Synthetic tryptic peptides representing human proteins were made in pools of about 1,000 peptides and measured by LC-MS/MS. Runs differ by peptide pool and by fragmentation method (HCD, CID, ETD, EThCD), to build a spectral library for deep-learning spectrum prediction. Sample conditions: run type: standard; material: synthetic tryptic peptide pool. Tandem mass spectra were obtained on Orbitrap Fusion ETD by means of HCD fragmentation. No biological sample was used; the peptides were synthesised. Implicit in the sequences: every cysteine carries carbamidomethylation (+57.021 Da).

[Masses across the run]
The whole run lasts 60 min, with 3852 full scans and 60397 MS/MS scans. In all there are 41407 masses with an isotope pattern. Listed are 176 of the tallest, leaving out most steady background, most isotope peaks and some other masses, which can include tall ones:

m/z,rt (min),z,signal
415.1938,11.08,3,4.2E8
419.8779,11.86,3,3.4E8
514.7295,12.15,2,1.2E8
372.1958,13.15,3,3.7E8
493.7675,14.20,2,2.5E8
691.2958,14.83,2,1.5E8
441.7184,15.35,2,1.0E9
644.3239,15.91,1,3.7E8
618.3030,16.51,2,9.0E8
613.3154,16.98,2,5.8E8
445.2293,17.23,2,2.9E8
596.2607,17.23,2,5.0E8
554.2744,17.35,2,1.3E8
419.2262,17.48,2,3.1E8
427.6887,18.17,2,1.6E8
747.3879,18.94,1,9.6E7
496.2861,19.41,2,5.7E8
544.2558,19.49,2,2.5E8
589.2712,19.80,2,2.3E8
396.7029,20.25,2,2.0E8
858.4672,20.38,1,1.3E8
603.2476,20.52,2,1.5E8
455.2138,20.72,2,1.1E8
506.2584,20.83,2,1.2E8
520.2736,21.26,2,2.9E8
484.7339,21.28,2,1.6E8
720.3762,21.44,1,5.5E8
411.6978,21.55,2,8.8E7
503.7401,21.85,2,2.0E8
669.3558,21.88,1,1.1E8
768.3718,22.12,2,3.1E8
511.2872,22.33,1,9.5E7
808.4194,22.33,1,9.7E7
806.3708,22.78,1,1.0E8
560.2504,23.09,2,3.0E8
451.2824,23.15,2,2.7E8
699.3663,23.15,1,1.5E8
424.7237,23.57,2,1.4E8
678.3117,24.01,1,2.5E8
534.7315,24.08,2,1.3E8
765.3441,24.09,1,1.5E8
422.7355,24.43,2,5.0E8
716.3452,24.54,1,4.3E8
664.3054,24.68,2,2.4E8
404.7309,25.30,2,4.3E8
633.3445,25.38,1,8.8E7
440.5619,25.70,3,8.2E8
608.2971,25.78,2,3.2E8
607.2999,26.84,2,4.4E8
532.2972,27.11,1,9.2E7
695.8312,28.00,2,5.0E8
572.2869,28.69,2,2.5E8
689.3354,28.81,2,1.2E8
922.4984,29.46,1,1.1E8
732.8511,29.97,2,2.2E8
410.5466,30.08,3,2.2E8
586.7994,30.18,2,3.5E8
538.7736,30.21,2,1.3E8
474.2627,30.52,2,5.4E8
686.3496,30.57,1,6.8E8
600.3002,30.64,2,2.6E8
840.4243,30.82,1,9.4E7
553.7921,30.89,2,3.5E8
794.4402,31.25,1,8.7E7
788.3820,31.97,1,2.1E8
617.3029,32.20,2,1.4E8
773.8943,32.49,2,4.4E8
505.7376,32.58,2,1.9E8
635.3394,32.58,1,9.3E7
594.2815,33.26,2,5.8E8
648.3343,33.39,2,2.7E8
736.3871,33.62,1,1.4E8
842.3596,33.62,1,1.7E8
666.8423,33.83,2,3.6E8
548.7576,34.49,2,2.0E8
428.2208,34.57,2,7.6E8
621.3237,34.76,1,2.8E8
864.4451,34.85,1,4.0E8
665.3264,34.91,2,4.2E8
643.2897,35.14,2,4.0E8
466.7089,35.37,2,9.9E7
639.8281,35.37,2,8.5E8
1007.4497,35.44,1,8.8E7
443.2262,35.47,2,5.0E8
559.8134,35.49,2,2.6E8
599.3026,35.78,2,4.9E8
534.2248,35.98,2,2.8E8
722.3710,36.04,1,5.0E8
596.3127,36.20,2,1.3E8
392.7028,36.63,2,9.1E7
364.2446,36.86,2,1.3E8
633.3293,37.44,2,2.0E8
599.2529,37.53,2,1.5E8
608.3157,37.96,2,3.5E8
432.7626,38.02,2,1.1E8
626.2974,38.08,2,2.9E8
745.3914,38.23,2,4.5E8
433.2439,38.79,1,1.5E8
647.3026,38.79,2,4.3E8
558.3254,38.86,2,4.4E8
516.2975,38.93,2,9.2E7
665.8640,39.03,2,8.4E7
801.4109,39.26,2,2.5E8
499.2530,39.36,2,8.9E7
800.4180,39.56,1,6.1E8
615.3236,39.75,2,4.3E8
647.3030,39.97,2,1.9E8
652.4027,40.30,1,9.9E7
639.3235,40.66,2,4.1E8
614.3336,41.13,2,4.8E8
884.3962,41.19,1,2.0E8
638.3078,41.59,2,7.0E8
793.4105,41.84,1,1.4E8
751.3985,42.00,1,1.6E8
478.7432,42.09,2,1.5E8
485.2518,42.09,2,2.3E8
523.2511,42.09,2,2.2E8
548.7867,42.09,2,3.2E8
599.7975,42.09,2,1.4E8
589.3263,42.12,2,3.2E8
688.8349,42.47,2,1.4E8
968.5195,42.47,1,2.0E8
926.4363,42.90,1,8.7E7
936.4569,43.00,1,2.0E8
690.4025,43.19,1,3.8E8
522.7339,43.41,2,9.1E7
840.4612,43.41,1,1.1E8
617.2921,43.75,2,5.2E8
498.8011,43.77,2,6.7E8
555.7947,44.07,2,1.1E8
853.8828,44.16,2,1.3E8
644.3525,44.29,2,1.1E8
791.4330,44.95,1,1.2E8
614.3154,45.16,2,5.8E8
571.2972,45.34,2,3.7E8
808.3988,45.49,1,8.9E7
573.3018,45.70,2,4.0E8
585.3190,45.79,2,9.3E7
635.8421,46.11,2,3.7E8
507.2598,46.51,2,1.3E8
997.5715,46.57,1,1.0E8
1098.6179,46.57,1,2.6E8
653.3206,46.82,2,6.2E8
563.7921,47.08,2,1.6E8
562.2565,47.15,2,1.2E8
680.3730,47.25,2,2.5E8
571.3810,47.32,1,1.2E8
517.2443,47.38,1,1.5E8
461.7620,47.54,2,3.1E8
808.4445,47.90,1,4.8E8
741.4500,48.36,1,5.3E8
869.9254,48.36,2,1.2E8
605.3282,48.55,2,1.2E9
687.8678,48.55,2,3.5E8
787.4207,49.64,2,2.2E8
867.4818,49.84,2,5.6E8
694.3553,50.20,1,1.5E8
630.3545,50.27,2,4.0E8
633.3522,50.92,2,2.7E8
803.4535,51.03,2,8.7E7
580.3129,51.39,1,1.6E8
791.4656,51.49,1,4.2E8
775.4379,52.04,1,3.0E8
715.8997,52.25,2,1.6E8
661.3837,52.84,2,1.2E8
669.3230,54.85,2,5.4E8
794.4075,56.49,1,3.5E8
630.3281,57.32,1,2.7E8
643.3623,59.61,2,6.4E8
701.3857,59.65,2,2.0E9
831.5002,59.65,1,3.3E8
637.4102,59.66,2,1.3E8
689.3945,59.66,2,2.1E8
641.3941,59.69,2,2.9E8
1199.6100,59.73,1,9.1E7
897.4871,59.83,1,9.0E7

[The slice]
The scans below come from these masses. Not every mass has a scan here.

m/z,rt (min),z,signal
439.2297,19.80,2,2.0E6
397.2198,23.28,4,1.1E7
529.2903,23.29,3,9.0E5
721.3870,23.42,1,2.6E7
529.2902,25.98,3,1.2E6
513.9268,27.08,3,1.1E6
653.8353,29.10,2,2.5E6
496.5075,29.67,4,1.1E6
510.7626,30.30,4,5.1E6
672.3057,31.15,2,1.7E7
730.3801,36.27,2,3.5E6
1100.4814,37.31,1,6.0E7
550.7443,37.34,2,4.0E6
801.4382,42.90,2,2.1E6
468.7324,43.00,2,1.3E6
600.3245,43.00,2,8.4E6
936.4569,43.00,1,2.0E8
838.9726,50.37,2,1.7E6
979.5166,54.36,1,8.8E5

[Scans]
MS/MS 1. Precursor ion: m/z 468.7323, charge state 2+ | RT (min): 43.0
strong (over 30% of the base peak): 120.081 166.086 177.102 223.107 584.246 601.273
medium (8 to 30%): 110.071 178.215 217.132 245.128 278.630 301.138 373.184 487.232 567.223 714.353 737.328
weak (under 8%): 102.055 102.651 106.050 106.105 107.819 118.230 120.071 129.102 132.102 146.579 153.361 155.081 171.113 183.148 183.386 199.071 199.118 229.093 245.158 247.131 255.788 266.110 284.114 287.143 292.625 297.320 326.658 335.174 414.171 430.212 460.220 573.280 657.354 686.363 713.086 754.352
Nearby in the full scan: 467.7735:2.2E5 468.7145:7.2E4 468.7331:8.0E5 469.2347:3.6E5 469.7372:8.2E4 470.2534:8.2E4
Top candidate: PFQNNLGF
ID confidence: near certain
Peak assignments: [(120.081, "Imm-F"), (166.086, "y1+"), (171.113, "int. LG"), (217.132, "a2+"), (223.107, "y2+"), (229.093, "int. NN"), (245.128, "b2+"), (373.184, "b3+"), (460.220, "precursor-NH3++"), (487.232, "b4+"), (573.280, "a5+"), (584.246, "b5-NH3+"), (601.273, "b5+"), (686.363, "a6+"), (714.353, "b6+"), (754.352, "b7-NH3+")]

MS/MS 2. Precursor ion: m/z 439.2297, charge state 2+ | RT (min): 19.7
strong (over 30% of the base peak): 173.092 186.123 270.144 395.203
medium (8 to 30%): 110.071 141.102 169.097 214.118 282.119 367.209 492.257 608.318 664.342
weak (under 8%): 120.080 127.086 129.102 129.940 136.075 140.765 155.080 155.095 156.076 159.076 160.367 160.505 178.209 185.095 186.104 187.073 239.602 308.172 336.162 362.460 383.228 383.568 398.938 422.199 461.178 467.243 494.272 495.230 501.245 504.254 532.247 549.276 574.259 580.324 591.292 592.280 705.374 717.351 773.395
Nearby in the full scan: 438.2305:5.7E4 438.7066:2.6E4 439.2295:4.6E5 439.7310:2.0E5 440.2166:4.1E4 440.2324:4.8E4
Top candidate: NVSGHLPPG
ID confidence: near certain
Peak assignments: [(110.071, "Imm-H"), (155.080, "y2-H2O+"), (173.092, "y2+"), (186.123, "a2+"), (214.118, "b2+"), (239.602, "b5-NH3++"), (270.144, "y3+"), (282.119, "int. SGH"), (308.172, "int. GHL"), (383.228, "y4+"), (395.203, "int. SGHL"), (495.230, "b5+"), (591.292, "b6-NH3+"), (608.318, "b6+"), (664.342, "y7+"), (705.374, "b7+")]

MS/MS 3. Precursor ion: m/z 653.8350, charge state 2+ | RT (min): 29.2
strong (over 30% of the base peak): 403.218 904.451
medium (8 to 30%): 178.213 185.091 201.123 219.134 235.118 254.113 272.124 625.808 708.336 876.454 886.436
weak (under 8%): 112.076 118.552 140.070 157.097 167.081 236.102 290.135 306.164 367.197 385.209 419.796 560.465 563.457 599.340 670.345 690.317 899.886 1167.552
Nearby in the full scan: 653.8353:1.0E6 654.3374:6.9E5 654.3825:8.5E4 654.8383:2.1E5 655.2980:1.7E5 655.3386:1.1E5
Top candidate: PHPSTSTPVPSSI
ID confidence: very likely
Peak assignments: [(157.097, "int. PS-CO"), (167.081, "int. PS-H2O"), (185.091, "int. PS"), (201.123, "y2-H2O+"), (219.134, "y2+"), (235.118, "b2+"), (254.113, "int. PSS-H2O"), (272.124, "int. PSS"), (290.135, "int. TST"), (306.164, "y3+"), (385.209, "y4-H2O+"), (403.218, "y4+"), (599.340, "y6+"), (690.317, "b7-H2O+"), (708.336, "b7+"), (876.454, "a9+"), (886.436, "b9-H2O+"), (904.451, "b9+")]

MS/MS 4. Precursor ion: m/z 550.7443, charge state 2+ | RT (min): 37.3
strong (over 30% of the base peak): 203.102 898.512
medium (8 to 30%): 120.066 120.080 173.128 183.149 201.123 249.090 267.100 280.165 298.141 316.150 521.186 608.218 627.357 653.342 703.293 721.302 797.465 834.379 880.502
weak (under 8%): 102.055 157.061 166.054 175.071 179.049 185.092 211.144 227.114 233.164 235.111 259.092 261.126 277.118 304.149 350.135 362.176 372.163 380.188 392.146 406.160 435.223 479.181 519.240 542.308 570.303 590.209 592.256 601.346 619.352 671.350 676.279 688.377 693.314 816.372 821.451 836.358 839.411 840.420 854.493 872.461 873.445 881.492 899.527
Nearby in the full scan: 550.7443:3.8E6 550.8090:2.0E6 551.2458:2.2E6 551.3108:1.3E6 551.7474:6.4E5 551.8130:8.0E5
Top candidate: LSDFEEIM[Oxidation]T
ID confidence: near certain
Peak assignments: [(102.055, "y1-H2O+"), (120.066, "y1+"), (120.080, "Imm-F"), (173.128, "a2+"), (201.123, "b2+"), (203.102, "y2-CH4SO+"), (249.090, "y2-H2O+"), (267.100, "y2+"), (298.141, "b3-H2O+"), (316.150, "b3+"), (350.135, "int. SDF"), (362.176, "y3-H2O+"), (380.188, "y3+"), (392.146, "int. DFE"), (406.160, "int. FEE"), (519.240, "int. FEEI"), (521.186, "int. DFEE"), (592.256, "b5+"), (703.293, "b6-H2O+"), (721.302, "b6+"), (816.372, "b7-H2O+"), (834.379, "b7+")]

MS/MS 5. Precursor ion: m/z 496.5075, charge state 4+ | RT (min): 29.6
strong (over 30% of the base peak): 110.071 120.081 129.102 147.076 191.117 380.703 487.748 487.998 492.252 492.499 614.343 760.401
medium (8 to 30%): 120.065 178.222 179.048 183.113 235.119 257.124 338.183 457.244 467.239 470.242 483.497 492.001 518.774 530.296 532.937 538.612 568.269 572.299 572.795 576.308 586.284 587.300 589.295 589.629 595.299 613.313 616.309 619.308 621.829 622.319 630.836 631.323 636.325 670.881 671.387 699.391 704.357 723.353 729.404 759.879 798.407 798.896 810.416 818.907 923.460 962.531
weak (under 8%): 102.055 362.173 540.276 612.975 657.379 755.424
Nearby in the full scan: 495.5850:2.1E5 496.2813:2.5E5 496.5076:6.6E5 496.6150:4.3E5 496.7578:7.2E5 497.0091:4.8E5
Top candidate: KAFTQFSHLTVHESIHT
ID confidence: near certain
Peak assignments: [(102.055, "y1-H2O+"), (110.071, "Imm-H"), (120.065, "y1+"), (120.081, "Imm-F"), (183.113, "b2-NH3+"), (257.124, "y2+"), (338.183, "int. SHL"), (362.173, "y6++"), (457.244, "y4+"), (492.001, "precursor-H2O++++"), (492.252, "precursor-NH3++++"), (492.499, "precursor-NH3++++ 13C"), (518.774, "y9++"), (538.612, "b14+++"), (568.269, "y5-H2O+"), (572.299, "b10-H2O++"), (572.795, "b10-NH3++"), (576.308, "b5+"), (586.284, "y5+"), (587.300, "y10++"), (595.299, "y15+++"), (621.829, "b11-H2O++"), (622.319, "b11-NH3++"), (630.836, "b11++"), (704.357, "y12++"), (723.353, "y6+"), (759.879, "y13-NH3++"), (798.407, "b14-H2O++"), (798.896, "b14-NH3++"), (810.416, "b7+"), (818.907, "y14++"), (923.460, "y8+")]

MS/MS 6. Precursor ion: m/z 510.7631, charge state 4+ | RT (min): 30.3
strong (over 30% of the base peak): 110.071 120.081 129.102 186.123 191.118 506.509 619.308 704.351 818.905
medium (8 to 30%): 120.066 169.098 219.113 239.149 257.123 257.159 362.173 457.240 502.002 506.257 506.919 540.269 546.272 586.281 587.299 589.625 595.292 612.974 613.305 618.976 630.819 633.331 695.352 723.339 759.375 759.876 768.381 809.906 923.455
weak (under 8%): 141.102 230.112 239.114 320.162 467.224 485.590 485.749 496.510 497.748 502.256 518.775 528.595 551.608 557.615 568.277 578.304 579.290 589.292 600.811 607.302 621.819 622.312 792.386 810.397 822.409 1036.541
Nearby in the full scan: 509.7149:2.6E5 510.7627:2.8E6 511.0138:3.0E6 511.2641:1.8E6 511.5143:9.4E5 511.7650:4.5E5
Against scan 5, the neutral mass is about 57.02 Da heavier. Recurring here: that scan's y6+, y6++, y8+, y9++, y10++, y12++, y14++ and y15+++. Moved by the same mass, divided by the ion's charge: scan 5's b5+ to 633.331 (b6+ here), b14+++ to 557.615 (b15+++ here).
Top candidate: GKAFTQFSHLTVHESIHT
ID confidence: near certain
Peak assignments: [(110.071, "Imm-H"), (120.066, "y1+"), (120.081, "b3-H2O++"), (169.098, "b2-NH3+"), (186.123, "b2+"), (191.118, "int. AF-CO"), (219.113, "int. AF"), (230.112, "int. TQ"), (239.114, "y2-H2O+"), (239.149, "b3-H2O+"), (257.123, "y2+"), (257.159, "b3+"), (320.162, "int. AFT"), (362.173, "y6++"), (457.240, "y4+"), (467.224, "int. TVHE"), (485.590, "b13+++"), (506.257, "precursor-H2O++++"), (506.509, "precursor-NH3++++"), (518.775, "y9++"), (528.595, "b14+++"), (546.272, "y14+++"), (557.615, "b15+++"), (568.277, "y5-H2O+"), (578.304, "y10-H2O++"), (586.281, "y5+"), (587.299, "y10++"), (595.292, "y15+++"), (600.811, "b11-H2O++"), (618.976, "y16+++"), (619.308, "y16+++ 13C"), (621.819, "y11-H2O++"), (630.819, "y11++"), (633.331, "b6+"), (695.352, "y12-H2O++"), (704.351, "y12++"), (723.339, "y6+"), (759.375, "y13-H2O++"), (759.876, "y13-NH3++"), (768.381, "y13++"), (809.906, "y14-H2O++"), (810.397, "y14-NH3++"), (818.905, "y14++"), (822.409, "y7+"), (923.455, "y8+"), (1036.541, "y9+")]

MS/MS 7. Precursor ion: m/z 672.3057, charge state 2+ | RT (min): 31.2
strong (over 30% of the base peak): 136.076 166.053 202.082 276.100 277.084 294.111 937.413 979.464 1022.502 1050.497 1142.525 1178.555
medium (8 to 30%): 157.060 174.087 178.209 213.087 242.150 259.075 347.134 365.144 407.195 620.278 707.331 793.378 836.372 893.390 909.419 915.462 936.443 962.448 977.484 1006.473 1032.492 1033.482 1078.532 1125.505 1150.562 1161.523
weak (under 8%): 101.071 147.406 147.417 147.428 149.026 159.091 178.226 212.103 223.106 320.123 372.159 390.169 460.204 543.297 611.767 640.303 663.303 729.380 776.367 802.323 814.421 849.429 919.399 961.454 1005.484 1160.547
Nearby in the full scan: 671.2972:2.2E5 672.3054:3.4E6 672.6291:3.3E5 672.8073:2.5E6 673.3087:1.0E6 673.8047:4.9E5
Top candidate: NSYWRETLQM[Oxidation]
ID confidence: near certain
Peak assignments: [(101.071, "Imm-Q"), (136.076, "Imm-Y"), (159.091, "Imm-W"), (166.053, "y1+"), (174.087, "a2+"), (202.082, "b2+"), (242.150, "int. LQ"), (276.100, "y2-H2O+"), (277.084, "y2-NH3+"), (294.111, "y2+"), (347.134, "b3-H2O+"), (365.144, "b3+"), (390.169, "y3-NH3+"), (407.195, "y3+"), (460.204, "b7-H2O++"), (640.303, "precursor-CH4SO++"), (663.303, "precursor-H2O++"), (793.378, "y6+"), (836.372, "b6+"), (909.419, "a7+"), (915.462, "y7-CH4SO+"), (919.399, "b7-H2O+"), (937.413, "b7+"), (961.454, "y7-H2O+"), (979.464, "y7+"), (1022.502, "a8+"), (1032.492, "b8-H2O+"), (1050.497, "b8+"), (1078.532, "y8-CH4SO+"), (1125.505, "y8-NH3+"), (1142.525, "y8+"), (1150.562, "a9+"), (1160.547, "b9-H2O+"), (1161.523, "b9-NH3+"), (1178.555, "b9+")]

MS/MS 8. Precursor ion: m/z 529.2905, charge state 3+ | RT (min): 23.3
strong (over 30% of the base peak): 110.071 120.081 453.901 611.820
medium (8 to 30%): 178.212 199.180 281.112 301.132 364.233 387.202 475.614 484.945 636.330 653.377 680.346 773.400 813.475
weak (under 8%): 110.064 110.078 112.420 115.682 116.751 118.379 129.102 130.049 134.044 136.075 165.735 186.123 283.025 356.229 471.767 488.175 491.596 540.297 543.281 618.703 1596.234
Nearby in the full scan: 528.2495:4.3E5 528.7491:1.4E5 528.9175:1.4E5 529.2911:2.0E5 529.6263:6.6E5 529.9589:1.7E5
Top candidate: LIHHQAIHGIGKFD
ID confidence: near certain
Peak assignments: [(110.071, "Imm-H"), (120.081, "Imm-F"), (134.044, "y1+"), (186.123, "int. GK"), (199.180, "a2+"), (281.112, "y2+"), (356.229, "int. GIGK"), (364.233, "b3+"), (387.202, "y7++"), (453.901, "y12+++"), (491.596, "y13+++"), (543.281, "y10++"), (611.820, "y11++"), (636.330, "y6+"), (653.377, "b12++"), (680.346, "y12++"), (773.400, "y7+"), (813.475, "b7+")]

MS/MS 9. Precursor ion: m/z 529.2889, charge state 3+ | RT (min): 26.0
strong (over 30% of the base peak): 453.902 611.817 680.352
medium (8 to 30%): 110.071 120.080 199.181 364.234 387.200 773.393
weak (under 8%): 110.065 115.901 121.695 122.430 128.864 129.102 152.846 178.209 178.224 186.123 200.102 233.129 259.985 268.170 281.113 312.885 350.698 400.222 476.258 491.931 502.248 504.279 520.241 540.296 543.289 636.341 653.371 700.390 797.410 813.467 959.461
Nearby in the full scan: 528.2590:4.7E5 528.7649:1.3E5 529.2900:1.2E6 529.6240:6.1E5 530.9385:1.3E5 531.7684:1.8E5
Same precursor as scan 8, but 3 min later. Recurring here: scan 8's y2+, y6+, y7+, y7++, y10++, y11++, y12++ and y12+++.
Top candidate: LIHHQAIHGIGKFD
ID confidence: near certain
Peak assignments: [(110.071, "Imm-H"), (120.080, "Imm-F"), (186.123, "int. GK"), (199.181, "a2+"), (200.102, "int. QA"), (281.113, "y2+"), (350.698, "b6++"), (364.234, "b3+"), (387.200, "y7++"), (453.902, "y12+++"), (504.279, "b9++"), (543.289, "y10++"), (611.817, "y11++"), (636.341, "y6+"), (653.371, "b12++"), (680.352, "y12++"), (700.390, "b6+"), (773.393, "y7+"), (813.467, "b7+")]

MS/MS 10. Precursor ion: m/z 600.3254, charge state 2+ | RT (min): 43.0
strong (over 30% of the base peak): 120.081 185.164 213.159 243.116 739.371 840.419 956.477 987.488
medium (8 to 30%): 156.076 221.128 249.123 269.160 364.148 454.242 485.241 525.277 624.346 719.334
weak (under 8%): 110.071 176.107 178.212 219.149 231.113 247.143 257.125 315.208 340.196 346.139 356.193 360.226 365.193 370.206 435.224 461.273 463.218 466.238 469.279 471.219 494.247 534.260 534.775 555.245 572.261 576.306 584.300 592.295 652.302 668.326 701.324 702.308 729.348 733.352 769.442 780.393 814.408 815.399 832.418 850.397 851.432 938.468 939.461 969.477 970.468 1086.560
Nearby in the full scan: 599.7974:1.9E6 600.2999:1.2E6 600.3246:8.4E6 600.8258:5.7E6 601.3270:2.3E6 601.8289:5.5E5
Top candidate: LVFTDVANAIH
ID confidence: near certain
Peak assignments: [(110.071, "Imm-H"), (120.081, "Imm-F"), (156.076, "y1+"), (185.164, "a2+"), (213.159, "b2+"), (219.149, "int. VF-CO"), (221.128, "int. FT-CO"), (231.113, "int. FT-H2O"), (247.143, "int. VF"), (249.123, "int. FT"), (257.125, "int. ANA"), (269.160, "y2+"), (340.196, "y3+"), (346.139, "int. FTD-H2O"), (356.193, "int. VANA"), (360.226, "b3+"), (364.148, "int. FTD"), (370.206, "int. ANAI"), (454.242, "y4+"), (461.273, "b4+"), (463.218, "int. VFTD"), (485.241, "y9-H2O++"), (494.247, "y9++"), (525.277, "y5+"), (534.775, "y10-H2O++"), (576.306, "b5+"), (624.346, "y6+"), (739.371, "y7+"), (840.419, "y8+"), (969.477, "y9-H2O+"), (970.468, "y9-NH3+"), (987.488, "y9+"), (1086.560, "y10+")]

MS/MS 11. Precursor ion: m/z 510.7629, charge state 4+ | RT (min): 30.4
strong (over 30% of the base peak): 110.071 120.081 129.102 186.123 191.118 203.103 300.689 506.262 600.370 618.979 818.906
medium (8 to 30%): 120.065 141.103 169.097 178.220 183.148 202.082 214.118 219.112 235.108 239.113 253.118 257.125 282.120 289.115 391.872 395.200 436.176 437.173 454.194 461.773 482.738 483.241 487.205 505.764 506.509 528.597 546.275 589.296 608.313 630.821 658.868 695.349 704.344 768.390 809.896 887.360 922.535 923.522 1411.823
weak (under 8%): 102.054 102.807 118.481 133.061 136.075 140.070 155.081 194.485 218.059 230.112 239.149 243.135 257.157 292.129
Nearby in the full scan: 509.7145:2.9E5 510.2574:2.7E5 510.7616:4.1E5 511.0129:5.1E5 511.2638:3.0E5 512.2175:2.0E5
Same precursor as scan 6 and at about the same time. The peaks in common include scan 6's y1+, y2+, y11++, y12++, y13++, y14++, y14+++ and y16+++.
Top candidate: GKAFTQFSHLTVHESIHT
ID confidence: near certain
Peak assignments: [(102.054, "y1-H2O+"), (110.071, "Imm-H"), (120.065, "y1+"), (120.081, "b3-H2O++"), (169.097, "b2-NH3+"), (186.123, "b2+"), (191.118, "int. AF-CO"), (219.112, "int. AF"), (230.112, "int. TQ"), (235.108, "int. FS"), (239.113, "y2-H2O+"), (239.149, "b3-H2O+"), (257.125, "y2+"), (257.157, "b3+"), (391.872, "y10+++"), (506.262, "precursor-H2O++++"), (506.509, "precursor-NH3++++"), (528.597, "b14+++"), (546.275, "y14+++"), (618.979, "y16+++"), (630.821, "y11++"), (695.349, "y12-H2O++"), (704.344, "y12++"), (768.390, "y13++"), (809.896, "y14-H2O++"), (818.906, "y14++")]

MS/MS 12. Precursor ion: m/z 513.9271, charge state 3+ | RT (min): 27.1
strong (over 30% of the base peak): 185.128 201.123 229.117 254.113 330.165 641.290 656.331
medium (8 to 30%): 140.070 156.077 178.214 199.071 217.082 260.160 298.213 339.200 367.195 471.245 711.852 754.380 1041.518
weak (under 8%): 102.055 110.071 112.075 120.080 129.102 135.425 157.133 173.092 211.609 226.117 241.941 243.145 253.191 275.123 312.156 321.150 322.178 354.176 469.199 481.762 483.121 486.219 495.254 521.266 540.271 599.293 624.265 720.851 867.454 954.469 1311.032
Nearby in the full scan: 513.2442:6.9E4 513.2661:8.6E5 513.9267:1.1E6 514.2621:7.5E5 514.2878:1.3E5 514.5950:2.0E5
Top candidate: VEGGGVSSLLPNHHH
ID confidence: near certain
Peak assignments: [(102.055, "Imm-E"), (110.071, "Imm-H"), (156.077, "y1+"), (201.123, "a2+"), (229.117, "b2+"), (275.123, "y2-H2O+"), (321.150, "y5++"), (486.219, "int. PNHH"), (521.266, "y9++"), (624.265, "y5-NH3+"), (641.290, "y5+"), (656.331, "y13++"), (711.852, "y14-H2O++"), (720.851, "y14++"), (754.380, "y6+"), (867.454, "y7+"), (1041.518, "y9+")]

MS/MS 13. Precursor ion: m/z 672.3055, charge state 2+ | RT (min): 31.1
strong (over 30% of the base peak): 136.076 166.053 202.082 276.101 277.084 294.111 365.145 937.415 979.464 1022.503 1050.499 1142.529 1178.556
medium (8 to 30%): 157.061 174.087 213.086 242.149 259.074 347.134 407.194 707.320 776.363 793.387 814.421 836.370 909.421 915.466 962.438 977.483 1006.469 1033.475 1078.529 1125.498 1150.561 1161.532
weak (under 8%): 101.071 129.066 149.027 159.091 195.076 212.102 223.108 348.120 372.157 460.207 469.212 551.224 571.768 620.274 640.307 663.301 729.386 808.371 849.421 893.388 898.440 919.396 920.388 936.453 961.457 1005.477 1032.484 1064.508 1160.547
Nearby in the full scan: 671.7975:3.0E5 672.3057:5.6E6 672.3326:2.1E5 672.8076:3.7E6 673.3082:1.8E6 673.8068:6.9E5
The same precursor as scan 7 and at about the same time. Recurring here: that scan's b8+, b9+, y1+, y2+, y3+, y6+, y7+ and y8+.
Top candidate: NSYWRETLQM[Oxidation]
ID confidence: near certain
Peak assignments: [(101.071, "Imm-Q"), (136.076, "Imm-Y"), (159.091, "Imm-W"), (166.053, "y1+"), (174.087, "a2+"), (202.082, "b2+"), (242.149, "int. LQ"), (276.101, "y2-H2O+"), (277.084, "y2-NH3+"), (294.111, "y2+"), (347.134, "b3-H2O+"), (348.120, "b3-NH3+"), (365.145, "b3+"), (407.194, "y3+"), (460.207, "b7-H2O++"), (469.212, "b7++"), (551.224, "b4+"), (571.768, "y8++"), (640.307, "precursor-CH4SO++"), (663.301, "precursor-H2O++"), (707.320, "b5+"), (729.386, "y6-CH4SO+"), (776.363, "y6-NH3+"), (793.387, "y6+"), (808.371, "a6+"), (836.370, "b6+"), (909.421, "a7+"), (915.466, "y7-CH4SO+"), (919.396, "b7-H2O+"), (920.388, "b7-NH3+"), (937.415, "b7+"), (961.457, "y7-H2O+"), (962.438, "y7-NH3+"), (979.464, "y7+"), (1022.503, "a8+"), (1032.484, "b8-H2O+"), (1033.475, "b8-NH3+"), (1050.499, "b8+"), (1078.529, "y8-CH4SO+"), (1125.498, "y8-NH3+"), (1142.529, "y8+"), (1150.561, "a9+"), (1160.547, "b9-H2O+"), (1161.532, "b9-NH3+"), (1178.556, "b9+")]

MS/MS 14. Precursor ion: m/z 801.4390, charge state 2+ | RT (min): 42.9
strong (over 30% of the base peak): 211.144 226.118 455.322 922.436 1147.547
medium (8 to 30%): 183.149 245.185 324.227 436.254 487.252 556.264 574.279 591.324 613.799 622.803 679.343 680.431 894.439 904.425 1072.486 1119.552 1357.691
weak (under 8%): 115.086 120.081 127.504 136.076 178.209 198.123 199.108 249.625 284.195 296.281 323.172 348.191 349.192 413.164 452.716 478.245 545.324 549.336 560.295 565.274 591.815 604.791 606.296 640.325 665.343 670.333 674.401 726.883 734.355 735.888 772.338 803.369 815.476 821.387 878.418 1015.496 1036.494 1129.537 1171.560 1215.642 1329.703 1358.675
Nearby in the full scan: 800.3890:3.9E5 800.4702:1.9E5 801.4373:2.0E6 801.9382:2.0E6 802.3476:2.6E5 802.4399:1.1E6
Top candidate: SRFSGAGASTPQPLLL
ID confidence: near certain
Peak assignments: [(120.081, "Imm-F"), (183.149, "int. PL-CO"), (198.123, "int. PQ-CO"), (199.108, "int. TP"), (211.144, "int. PL"), (226.118, "int. PQ"), (245.185, "y2+"), (323.172, "int. PQP"), (324.227, "int. PLL"), (436.254, "int. PQPL"), (452.716, "b10-H2O++"), (455.322, "y4+"), (478.245, "b4+"), (549.336, "int. PQPLL"), (565.274, "b12-H2O++"), (574.279, "b12++"), (606.296, "b6+"), (613.799, "b13-H2O++"), (622.803, "b13++"), (670.333, "b14-H2O++"), (679.343, "b14++"), (680.431, "y6+"), (726.883, "b15-H2O++"), (734.355, "b8+"), (735.888, "b15++"), (803.369, "b9-H2O+"), (821.387, "b9+"), (894.439, "a10+"), (904.425, "b10-H2O+"), (922.436, "b10+"), (1119.552, "a12+"), (1129.537, "b12-H2O+"), (1147.547, "b12+"), (1357.691, "b14+")]

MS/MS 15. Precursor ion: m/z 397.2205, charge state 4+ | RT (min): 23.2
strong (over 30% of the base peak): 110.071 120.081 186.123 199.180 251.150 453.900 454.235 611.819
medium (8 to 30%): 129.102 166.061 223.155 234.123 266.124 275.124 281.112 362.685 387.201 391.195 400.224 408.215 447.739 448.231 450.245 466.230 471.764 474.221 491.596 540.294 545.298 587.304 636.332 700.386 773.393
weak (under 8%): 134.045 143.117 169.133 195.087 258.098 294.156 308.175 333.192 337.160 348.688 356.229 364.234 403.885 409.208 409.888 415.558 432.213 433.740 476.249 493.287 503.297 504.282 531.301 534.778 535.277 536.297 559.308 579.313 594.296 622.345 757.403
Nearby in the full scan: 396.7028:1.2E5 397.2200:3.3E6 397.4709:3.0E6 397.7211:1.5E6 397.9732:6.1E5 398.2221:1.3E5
Same neutral mass as scan 8, in a different charge state and at about the same time. Recurring here: that scan's y1+, y2+, y6+, y7+, y7++, y11++, y12+++ and y13+++.
Top candidate: LIHHQAIHGIGKFD
ID confidence: near certain
Peak assignments: [(110.071, "Imm-H"), (120.081, "Imm-F"), (134.045, "y1+"), (186.123, "int. GK"), (195.087, "int. HG"), (199.180, "a2+"), (251.150, "b4++"), (266.124, "int. HQ"), (275.124, "int. HH"), (281.112, "y2+"), (333.192, "int. GKF"), (337.160, "int. HQA"), (356.229, "int. GIGK"), (364.234, "b3+"), (387.201, "y7++"), (391.195, "y3-H2O+"), (408.215, "y11+++"), (409.208, "y3+"), (450.245, "int. HQAI"), (453.900, "y12+++"), (454.235, "y12+++ 13C"), (466.230, "y4+"), (474.221, "int. HHQA"), (491.596, "y13+++"), (504.282, "b9++"), (534.778, "y10-NH3++"), (535.277, "y10-NH3++ 13C"), (579.313, "y5+"), (611.819, "y11++"), (636.332, "y6+"), (700.386, "b6+"), (773.393, "y7+")]

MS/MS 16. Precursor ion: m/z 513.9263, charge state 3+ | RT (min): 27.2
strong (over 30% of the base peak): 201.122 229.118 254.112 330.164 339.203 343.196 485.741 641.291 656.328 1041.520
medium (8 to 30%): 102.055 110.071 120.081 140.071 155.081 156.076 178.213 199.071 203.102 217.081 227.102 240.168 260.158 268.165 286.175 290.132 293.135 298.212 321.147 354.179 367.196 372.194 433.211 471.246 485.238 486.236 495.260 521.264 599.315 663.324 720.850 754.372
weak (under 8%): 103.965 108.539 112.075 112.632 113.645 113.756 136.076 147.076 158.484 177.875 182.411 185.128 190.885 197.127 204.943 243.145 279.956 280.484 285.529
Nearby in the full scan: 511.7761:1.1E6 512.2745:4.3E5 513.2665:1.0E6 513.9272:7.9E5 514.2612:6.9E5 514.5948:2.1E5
Same precursor as scan 12 and at about the same time. The peaks in common include that scan's y1+, y5+, y5++, y6+, y9+, y9++, y13++ and y14++.
Top candidate: VEGGGVSSLLPNHHH
ID confidence: near certain
Peak assignments: [(102.055, "Imm-E"), (110.071, "Imm-H"), (156.076, "y1+"), (201.122, "a2+"), (229.118, "b2+"), (293.135, "y2+"), (321.147, "y5++"), (521.264, "y9++"), (599.315, "y11++"), (641.291, "y5+"), (656.328, "y13++"), (720.850, "y14++"), (754.372, "y6+"), (1041.520, "y9+")]

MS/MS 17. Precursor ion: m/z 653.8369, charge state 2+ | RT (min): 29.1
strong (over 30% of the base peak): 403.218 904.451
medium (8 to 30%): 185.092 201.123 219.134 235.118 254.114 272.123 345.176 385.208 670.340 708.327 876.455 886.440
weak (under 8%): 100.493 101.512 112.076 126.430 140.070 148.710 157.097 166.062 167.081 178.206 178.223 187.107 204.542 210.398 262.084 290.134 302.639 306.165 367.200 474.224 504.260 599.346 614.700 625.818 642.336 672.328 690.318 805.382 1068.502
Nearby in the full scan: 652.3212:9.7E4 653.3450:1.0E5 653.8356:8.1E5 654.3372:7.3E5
The same precursor as scan 3 and at about the same time. The peaks in common include scan 3's b2+, b7+, b9+, y2+, y3+ and y4+.
Top candidate: PHPSTSTPVPSSI
ID confidence: near certain
Peak assignments: [(157.097, "int. PS-CO"), (167.081, "int. PS-H2O"), (185.092, "int. PS"), (201.123, "y2-H2O+"), (219.134, "y2+"), (235.118, "b2+"), (254.114, "int. PSS-H2O"), (272.123, "int. PSS"), (290.134, "int. TST"), (306.165, "y3+"), (385.208, "y4-H2O+"), (403.218, "y4+"), (690.318, "b7-H2O+"), (708.327, "b7+"), (805.382, "b8+"), (876.455, "a9+"), (886.440, "b9-H2O+"), (904.451, "b9+")]

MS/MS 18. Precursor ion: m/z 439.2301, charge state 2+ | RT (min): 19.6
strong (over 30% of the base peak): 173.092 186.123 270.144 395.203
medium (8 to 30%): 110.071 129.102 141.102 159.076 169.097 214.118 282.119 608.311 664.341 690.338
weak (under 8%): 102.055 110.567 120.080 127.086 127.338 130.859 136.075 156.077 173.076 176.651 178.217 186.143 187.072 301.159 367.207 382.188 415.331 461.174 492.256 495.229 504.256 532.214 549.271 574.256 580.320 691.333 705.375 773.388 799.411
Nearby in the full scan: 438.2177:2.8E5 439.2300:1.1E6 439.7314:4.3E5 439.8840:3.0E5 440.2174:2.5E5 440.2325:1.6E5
The same precursor as scan 2 and at about the same time. Recurring here: scan 2's b2+, b5+, b6+, y2+, y3+ and y7+.
Top candidate: NVSGHLPPG
ID confidence: near certain
Peak assignments: [(110.071, "Imm-H"), (173.092, "y2+"), (186.123, "a2+"), (214.118, "b2+"), (270.144, "y3+"), (282.119, "int. SGH"), (395.203, "int. SGHL"), (495.229, "b5+"), (580.320, "a6+"), (608.311, "b6+"), (664.341, "y7+")]

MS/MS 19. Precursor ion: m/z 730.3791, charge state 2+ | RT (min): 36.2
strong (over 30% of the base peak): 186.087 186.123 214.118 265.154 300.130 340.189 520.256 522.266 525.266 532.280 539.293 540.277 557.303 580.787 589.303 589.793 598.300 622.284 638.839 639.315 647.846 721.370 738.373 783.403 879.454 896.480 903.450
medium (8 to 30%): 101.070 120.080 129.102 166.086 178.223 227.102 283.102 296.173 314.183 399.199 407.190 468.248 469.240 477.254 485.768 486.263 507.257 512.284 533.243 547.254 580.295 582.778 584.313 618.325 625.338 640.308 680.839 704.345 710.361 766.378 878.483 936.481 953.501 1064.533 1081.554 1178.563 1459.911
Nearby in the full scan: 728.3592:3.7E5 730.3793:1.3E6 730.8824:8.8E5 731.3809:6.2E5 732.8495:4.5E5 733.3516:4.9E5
Top candidate: QGKTAAPELGQNVF
ID confidence: near certain
Peak assignments: [(101.070, "a1+"), (120.080, "Imm-F"), (166.086, "y1+"), (186.087, "b2+"), (186.123, "int. GK"), (214.118, "int. NV"), (227.102, "int. PE"), (265.154, "y2+"), (296.173, "b3-H2O+"), (300.130, "int. GQN"), (314.183, "b3+"), (399.199, "int. GQNV"), (468.248, "b5-H2O+"), (469.240, "b5-NH3+"), (477.254, "b10++"), (486.263, "b5+"), (507.257, "y4+"), (525.266, "int. PELGQ"), (532.280, "b11-H2O++"), (539.293, "b6-H2O+"), (540.277, "b6-NH3+"), (547.254, "y5-NH3+"), (557.303, "b6+"), (589.303, "b12-H2O++"), (589.793, "b12-NH3++"), (598.300, "b12++"), (638.839, "b13-H2O++"), (647.846, "b13++"), (721.370, "precursor-H2O++"), (766.378, "b8-NH3+"), (783.403, "b8+"), (878.483, "b9-H2O+"), (879.454, "b9-NH3+"), (896.480, "b9+"), (903.450, "y8+"), (936.481, "b10-NH3+"), (953.501, "b10+"), (1064.533, "b11-NH3+"), (1081.554, "b11+"), (1178.563, "b12-NH3+")]

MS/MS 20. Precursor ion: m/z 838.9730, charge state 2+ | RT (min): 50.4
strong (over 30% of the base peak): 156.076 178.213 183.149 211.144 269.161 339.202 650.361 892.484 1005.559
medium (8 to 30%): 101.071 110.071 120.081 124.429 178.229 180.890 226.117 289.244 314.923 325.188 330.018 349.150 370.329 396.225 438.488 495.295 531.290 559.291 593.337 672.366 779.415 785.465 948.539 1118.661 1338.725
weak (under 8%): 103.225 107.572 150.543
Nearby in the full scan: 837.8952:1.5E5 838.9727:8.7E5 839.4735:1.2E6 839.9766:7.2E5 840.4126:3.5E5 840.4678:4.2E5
Top candidate: SAWTILLLTENFLR
ID confidence: toss-up
Peak assignments: [(120.081, "Imm-F"), (559.291, "b5+"), (672.366, "b6+"), (779.415, "y6+"), (785.465, "b7+"), (892.484, "y7+"), (1005.559, "y8+"), (1118.661, "y9+")]

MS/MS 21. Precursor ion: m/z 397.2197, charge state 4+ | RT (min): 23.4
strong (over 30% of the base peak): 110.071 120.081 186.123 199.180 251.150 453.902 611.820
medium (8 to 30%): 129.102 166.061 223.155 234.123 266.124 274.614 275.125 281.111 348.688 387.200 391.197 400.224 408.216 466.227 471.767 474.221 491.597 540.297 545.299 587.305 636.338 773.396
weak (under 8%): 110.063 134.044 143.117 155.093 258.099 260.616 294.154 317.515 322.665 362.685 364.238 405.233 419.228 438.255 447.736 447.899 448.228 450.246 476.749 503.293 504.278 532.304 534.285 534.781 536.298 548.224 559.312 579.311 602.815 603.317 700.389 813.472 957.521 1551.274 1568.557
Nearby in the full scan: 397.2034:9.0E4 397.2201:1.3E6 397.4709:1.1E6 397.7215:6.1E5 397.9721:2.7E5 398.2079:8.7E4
The same neutral mass as scan 8, at another charge and at about the same time. Shared peaks include scan 8's y1+, y2+, y6+, y7+, y7++, y11++, y12+++ and y13+++.
Top candidate: LIHHQAIHGIGKFD
ID confidence: near certain
Peak assignments: [(110.071, "Imm-H"), (120.081, "Imm-F"), (134.044, "y1+"), (186.123, "int. GK"), (199.180, "a2+"), (251.150, "b4++"), (266.124, "int. HQ"), (275.125, "int. HH"), (281.111, "y2+"), (317.515, "b8+++"), (364.238, "b3+"), (387.200, "y7++"), (391.197, "y3-H2O+"), (408.216, "y11+++"), (450.246, "int. HQAI"), (453.902, "y12+++"), (466.227, "y4+"), (474.221, "int. HHQA"), (491.597, "y13+++"), (504.278, "b9++"), (534.285, "y10-H2O++"), (534.781, "y10-NH3++"), (579.311, "y5+"), (602.815, "y11-H2O++"), (603.317, "y11-NH3++"), (611.820, "y11++"), (636.338, "y6+"), (700.389, "b6+"), (773.396, "y7+"), (813.472, "b7+"), (957.521, "y9+")]

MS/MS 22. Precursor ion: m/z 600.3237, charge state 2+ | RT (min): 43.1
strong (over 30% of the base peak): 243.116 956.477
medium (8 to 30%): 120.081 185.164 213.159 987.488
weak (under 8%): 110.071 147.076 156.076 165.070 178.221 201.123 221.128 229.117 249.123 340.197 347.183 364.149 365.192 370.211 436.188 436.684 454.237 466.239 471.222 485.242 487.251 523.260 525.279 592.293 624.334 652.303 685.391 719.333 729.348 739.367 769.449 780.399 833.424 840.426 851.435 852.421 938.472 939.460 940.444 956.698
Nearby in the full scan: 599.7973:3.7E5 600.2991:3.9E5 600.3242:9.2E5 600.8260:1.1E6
Same precursor as scan 10 and at about the same time. Shared peaks include scan 10's b2+, y1+, y3+, y4+, y5+, y7+, y8+ and y9+.
Top candidate: LVFTDVANAIH
ID confidence: near certain
Peak assignments: [(110.071, "Imm-H"), (120.081, "Imm-F"), (156.076, "y1+"), (185.164, "a2+"), (213.159, "b2+"), (340.197, "y3+"), (364.149, "int. FTD"), (454.237, "y4+"), (485.242, "y9-H2O++"), (525.279, "y5+"), (739.367, "y7+"), (840.426, "y8+"), (987.488, "y9+")]

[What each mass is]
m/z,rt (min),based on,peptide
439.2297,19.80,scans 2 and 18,NVSGHLPPG
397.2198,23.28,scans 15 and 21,LIHHQAIHGIGKFD
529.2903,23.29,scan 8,LIHHQAIHGIGKFD
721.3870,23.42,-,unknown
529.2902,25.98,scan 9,LIHHQAIHGIGKFD
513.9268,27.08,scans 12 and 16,VEGGGVSSLLPNHHH
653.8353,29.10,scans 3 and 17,PHPSTSTPVPSSI
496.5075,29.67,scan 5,KAFTQFSHLTVHESIHT
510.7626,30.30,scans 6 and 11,GKAFTQFSHLTVHESIHT
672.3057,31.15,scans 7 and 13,NSYWRETLQM[Oxidation]
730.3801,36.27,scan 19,QGKTAAPELGQNVF
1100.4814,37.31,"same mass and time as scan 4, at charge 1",LSDFEEIM[Oxidation]T
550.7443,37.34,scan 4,LSDFEEIM[Oxidation]T
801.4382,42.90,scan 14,SRFSGAGASTPQPLLL
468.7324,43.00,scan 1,PFQNNLGF
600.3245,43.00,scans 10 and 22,LVFTDVANAIH
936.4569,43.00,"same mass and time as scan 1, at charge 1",PFQNNLGF
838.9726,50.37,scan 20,SAWTILLLTENFLR (uncertain)
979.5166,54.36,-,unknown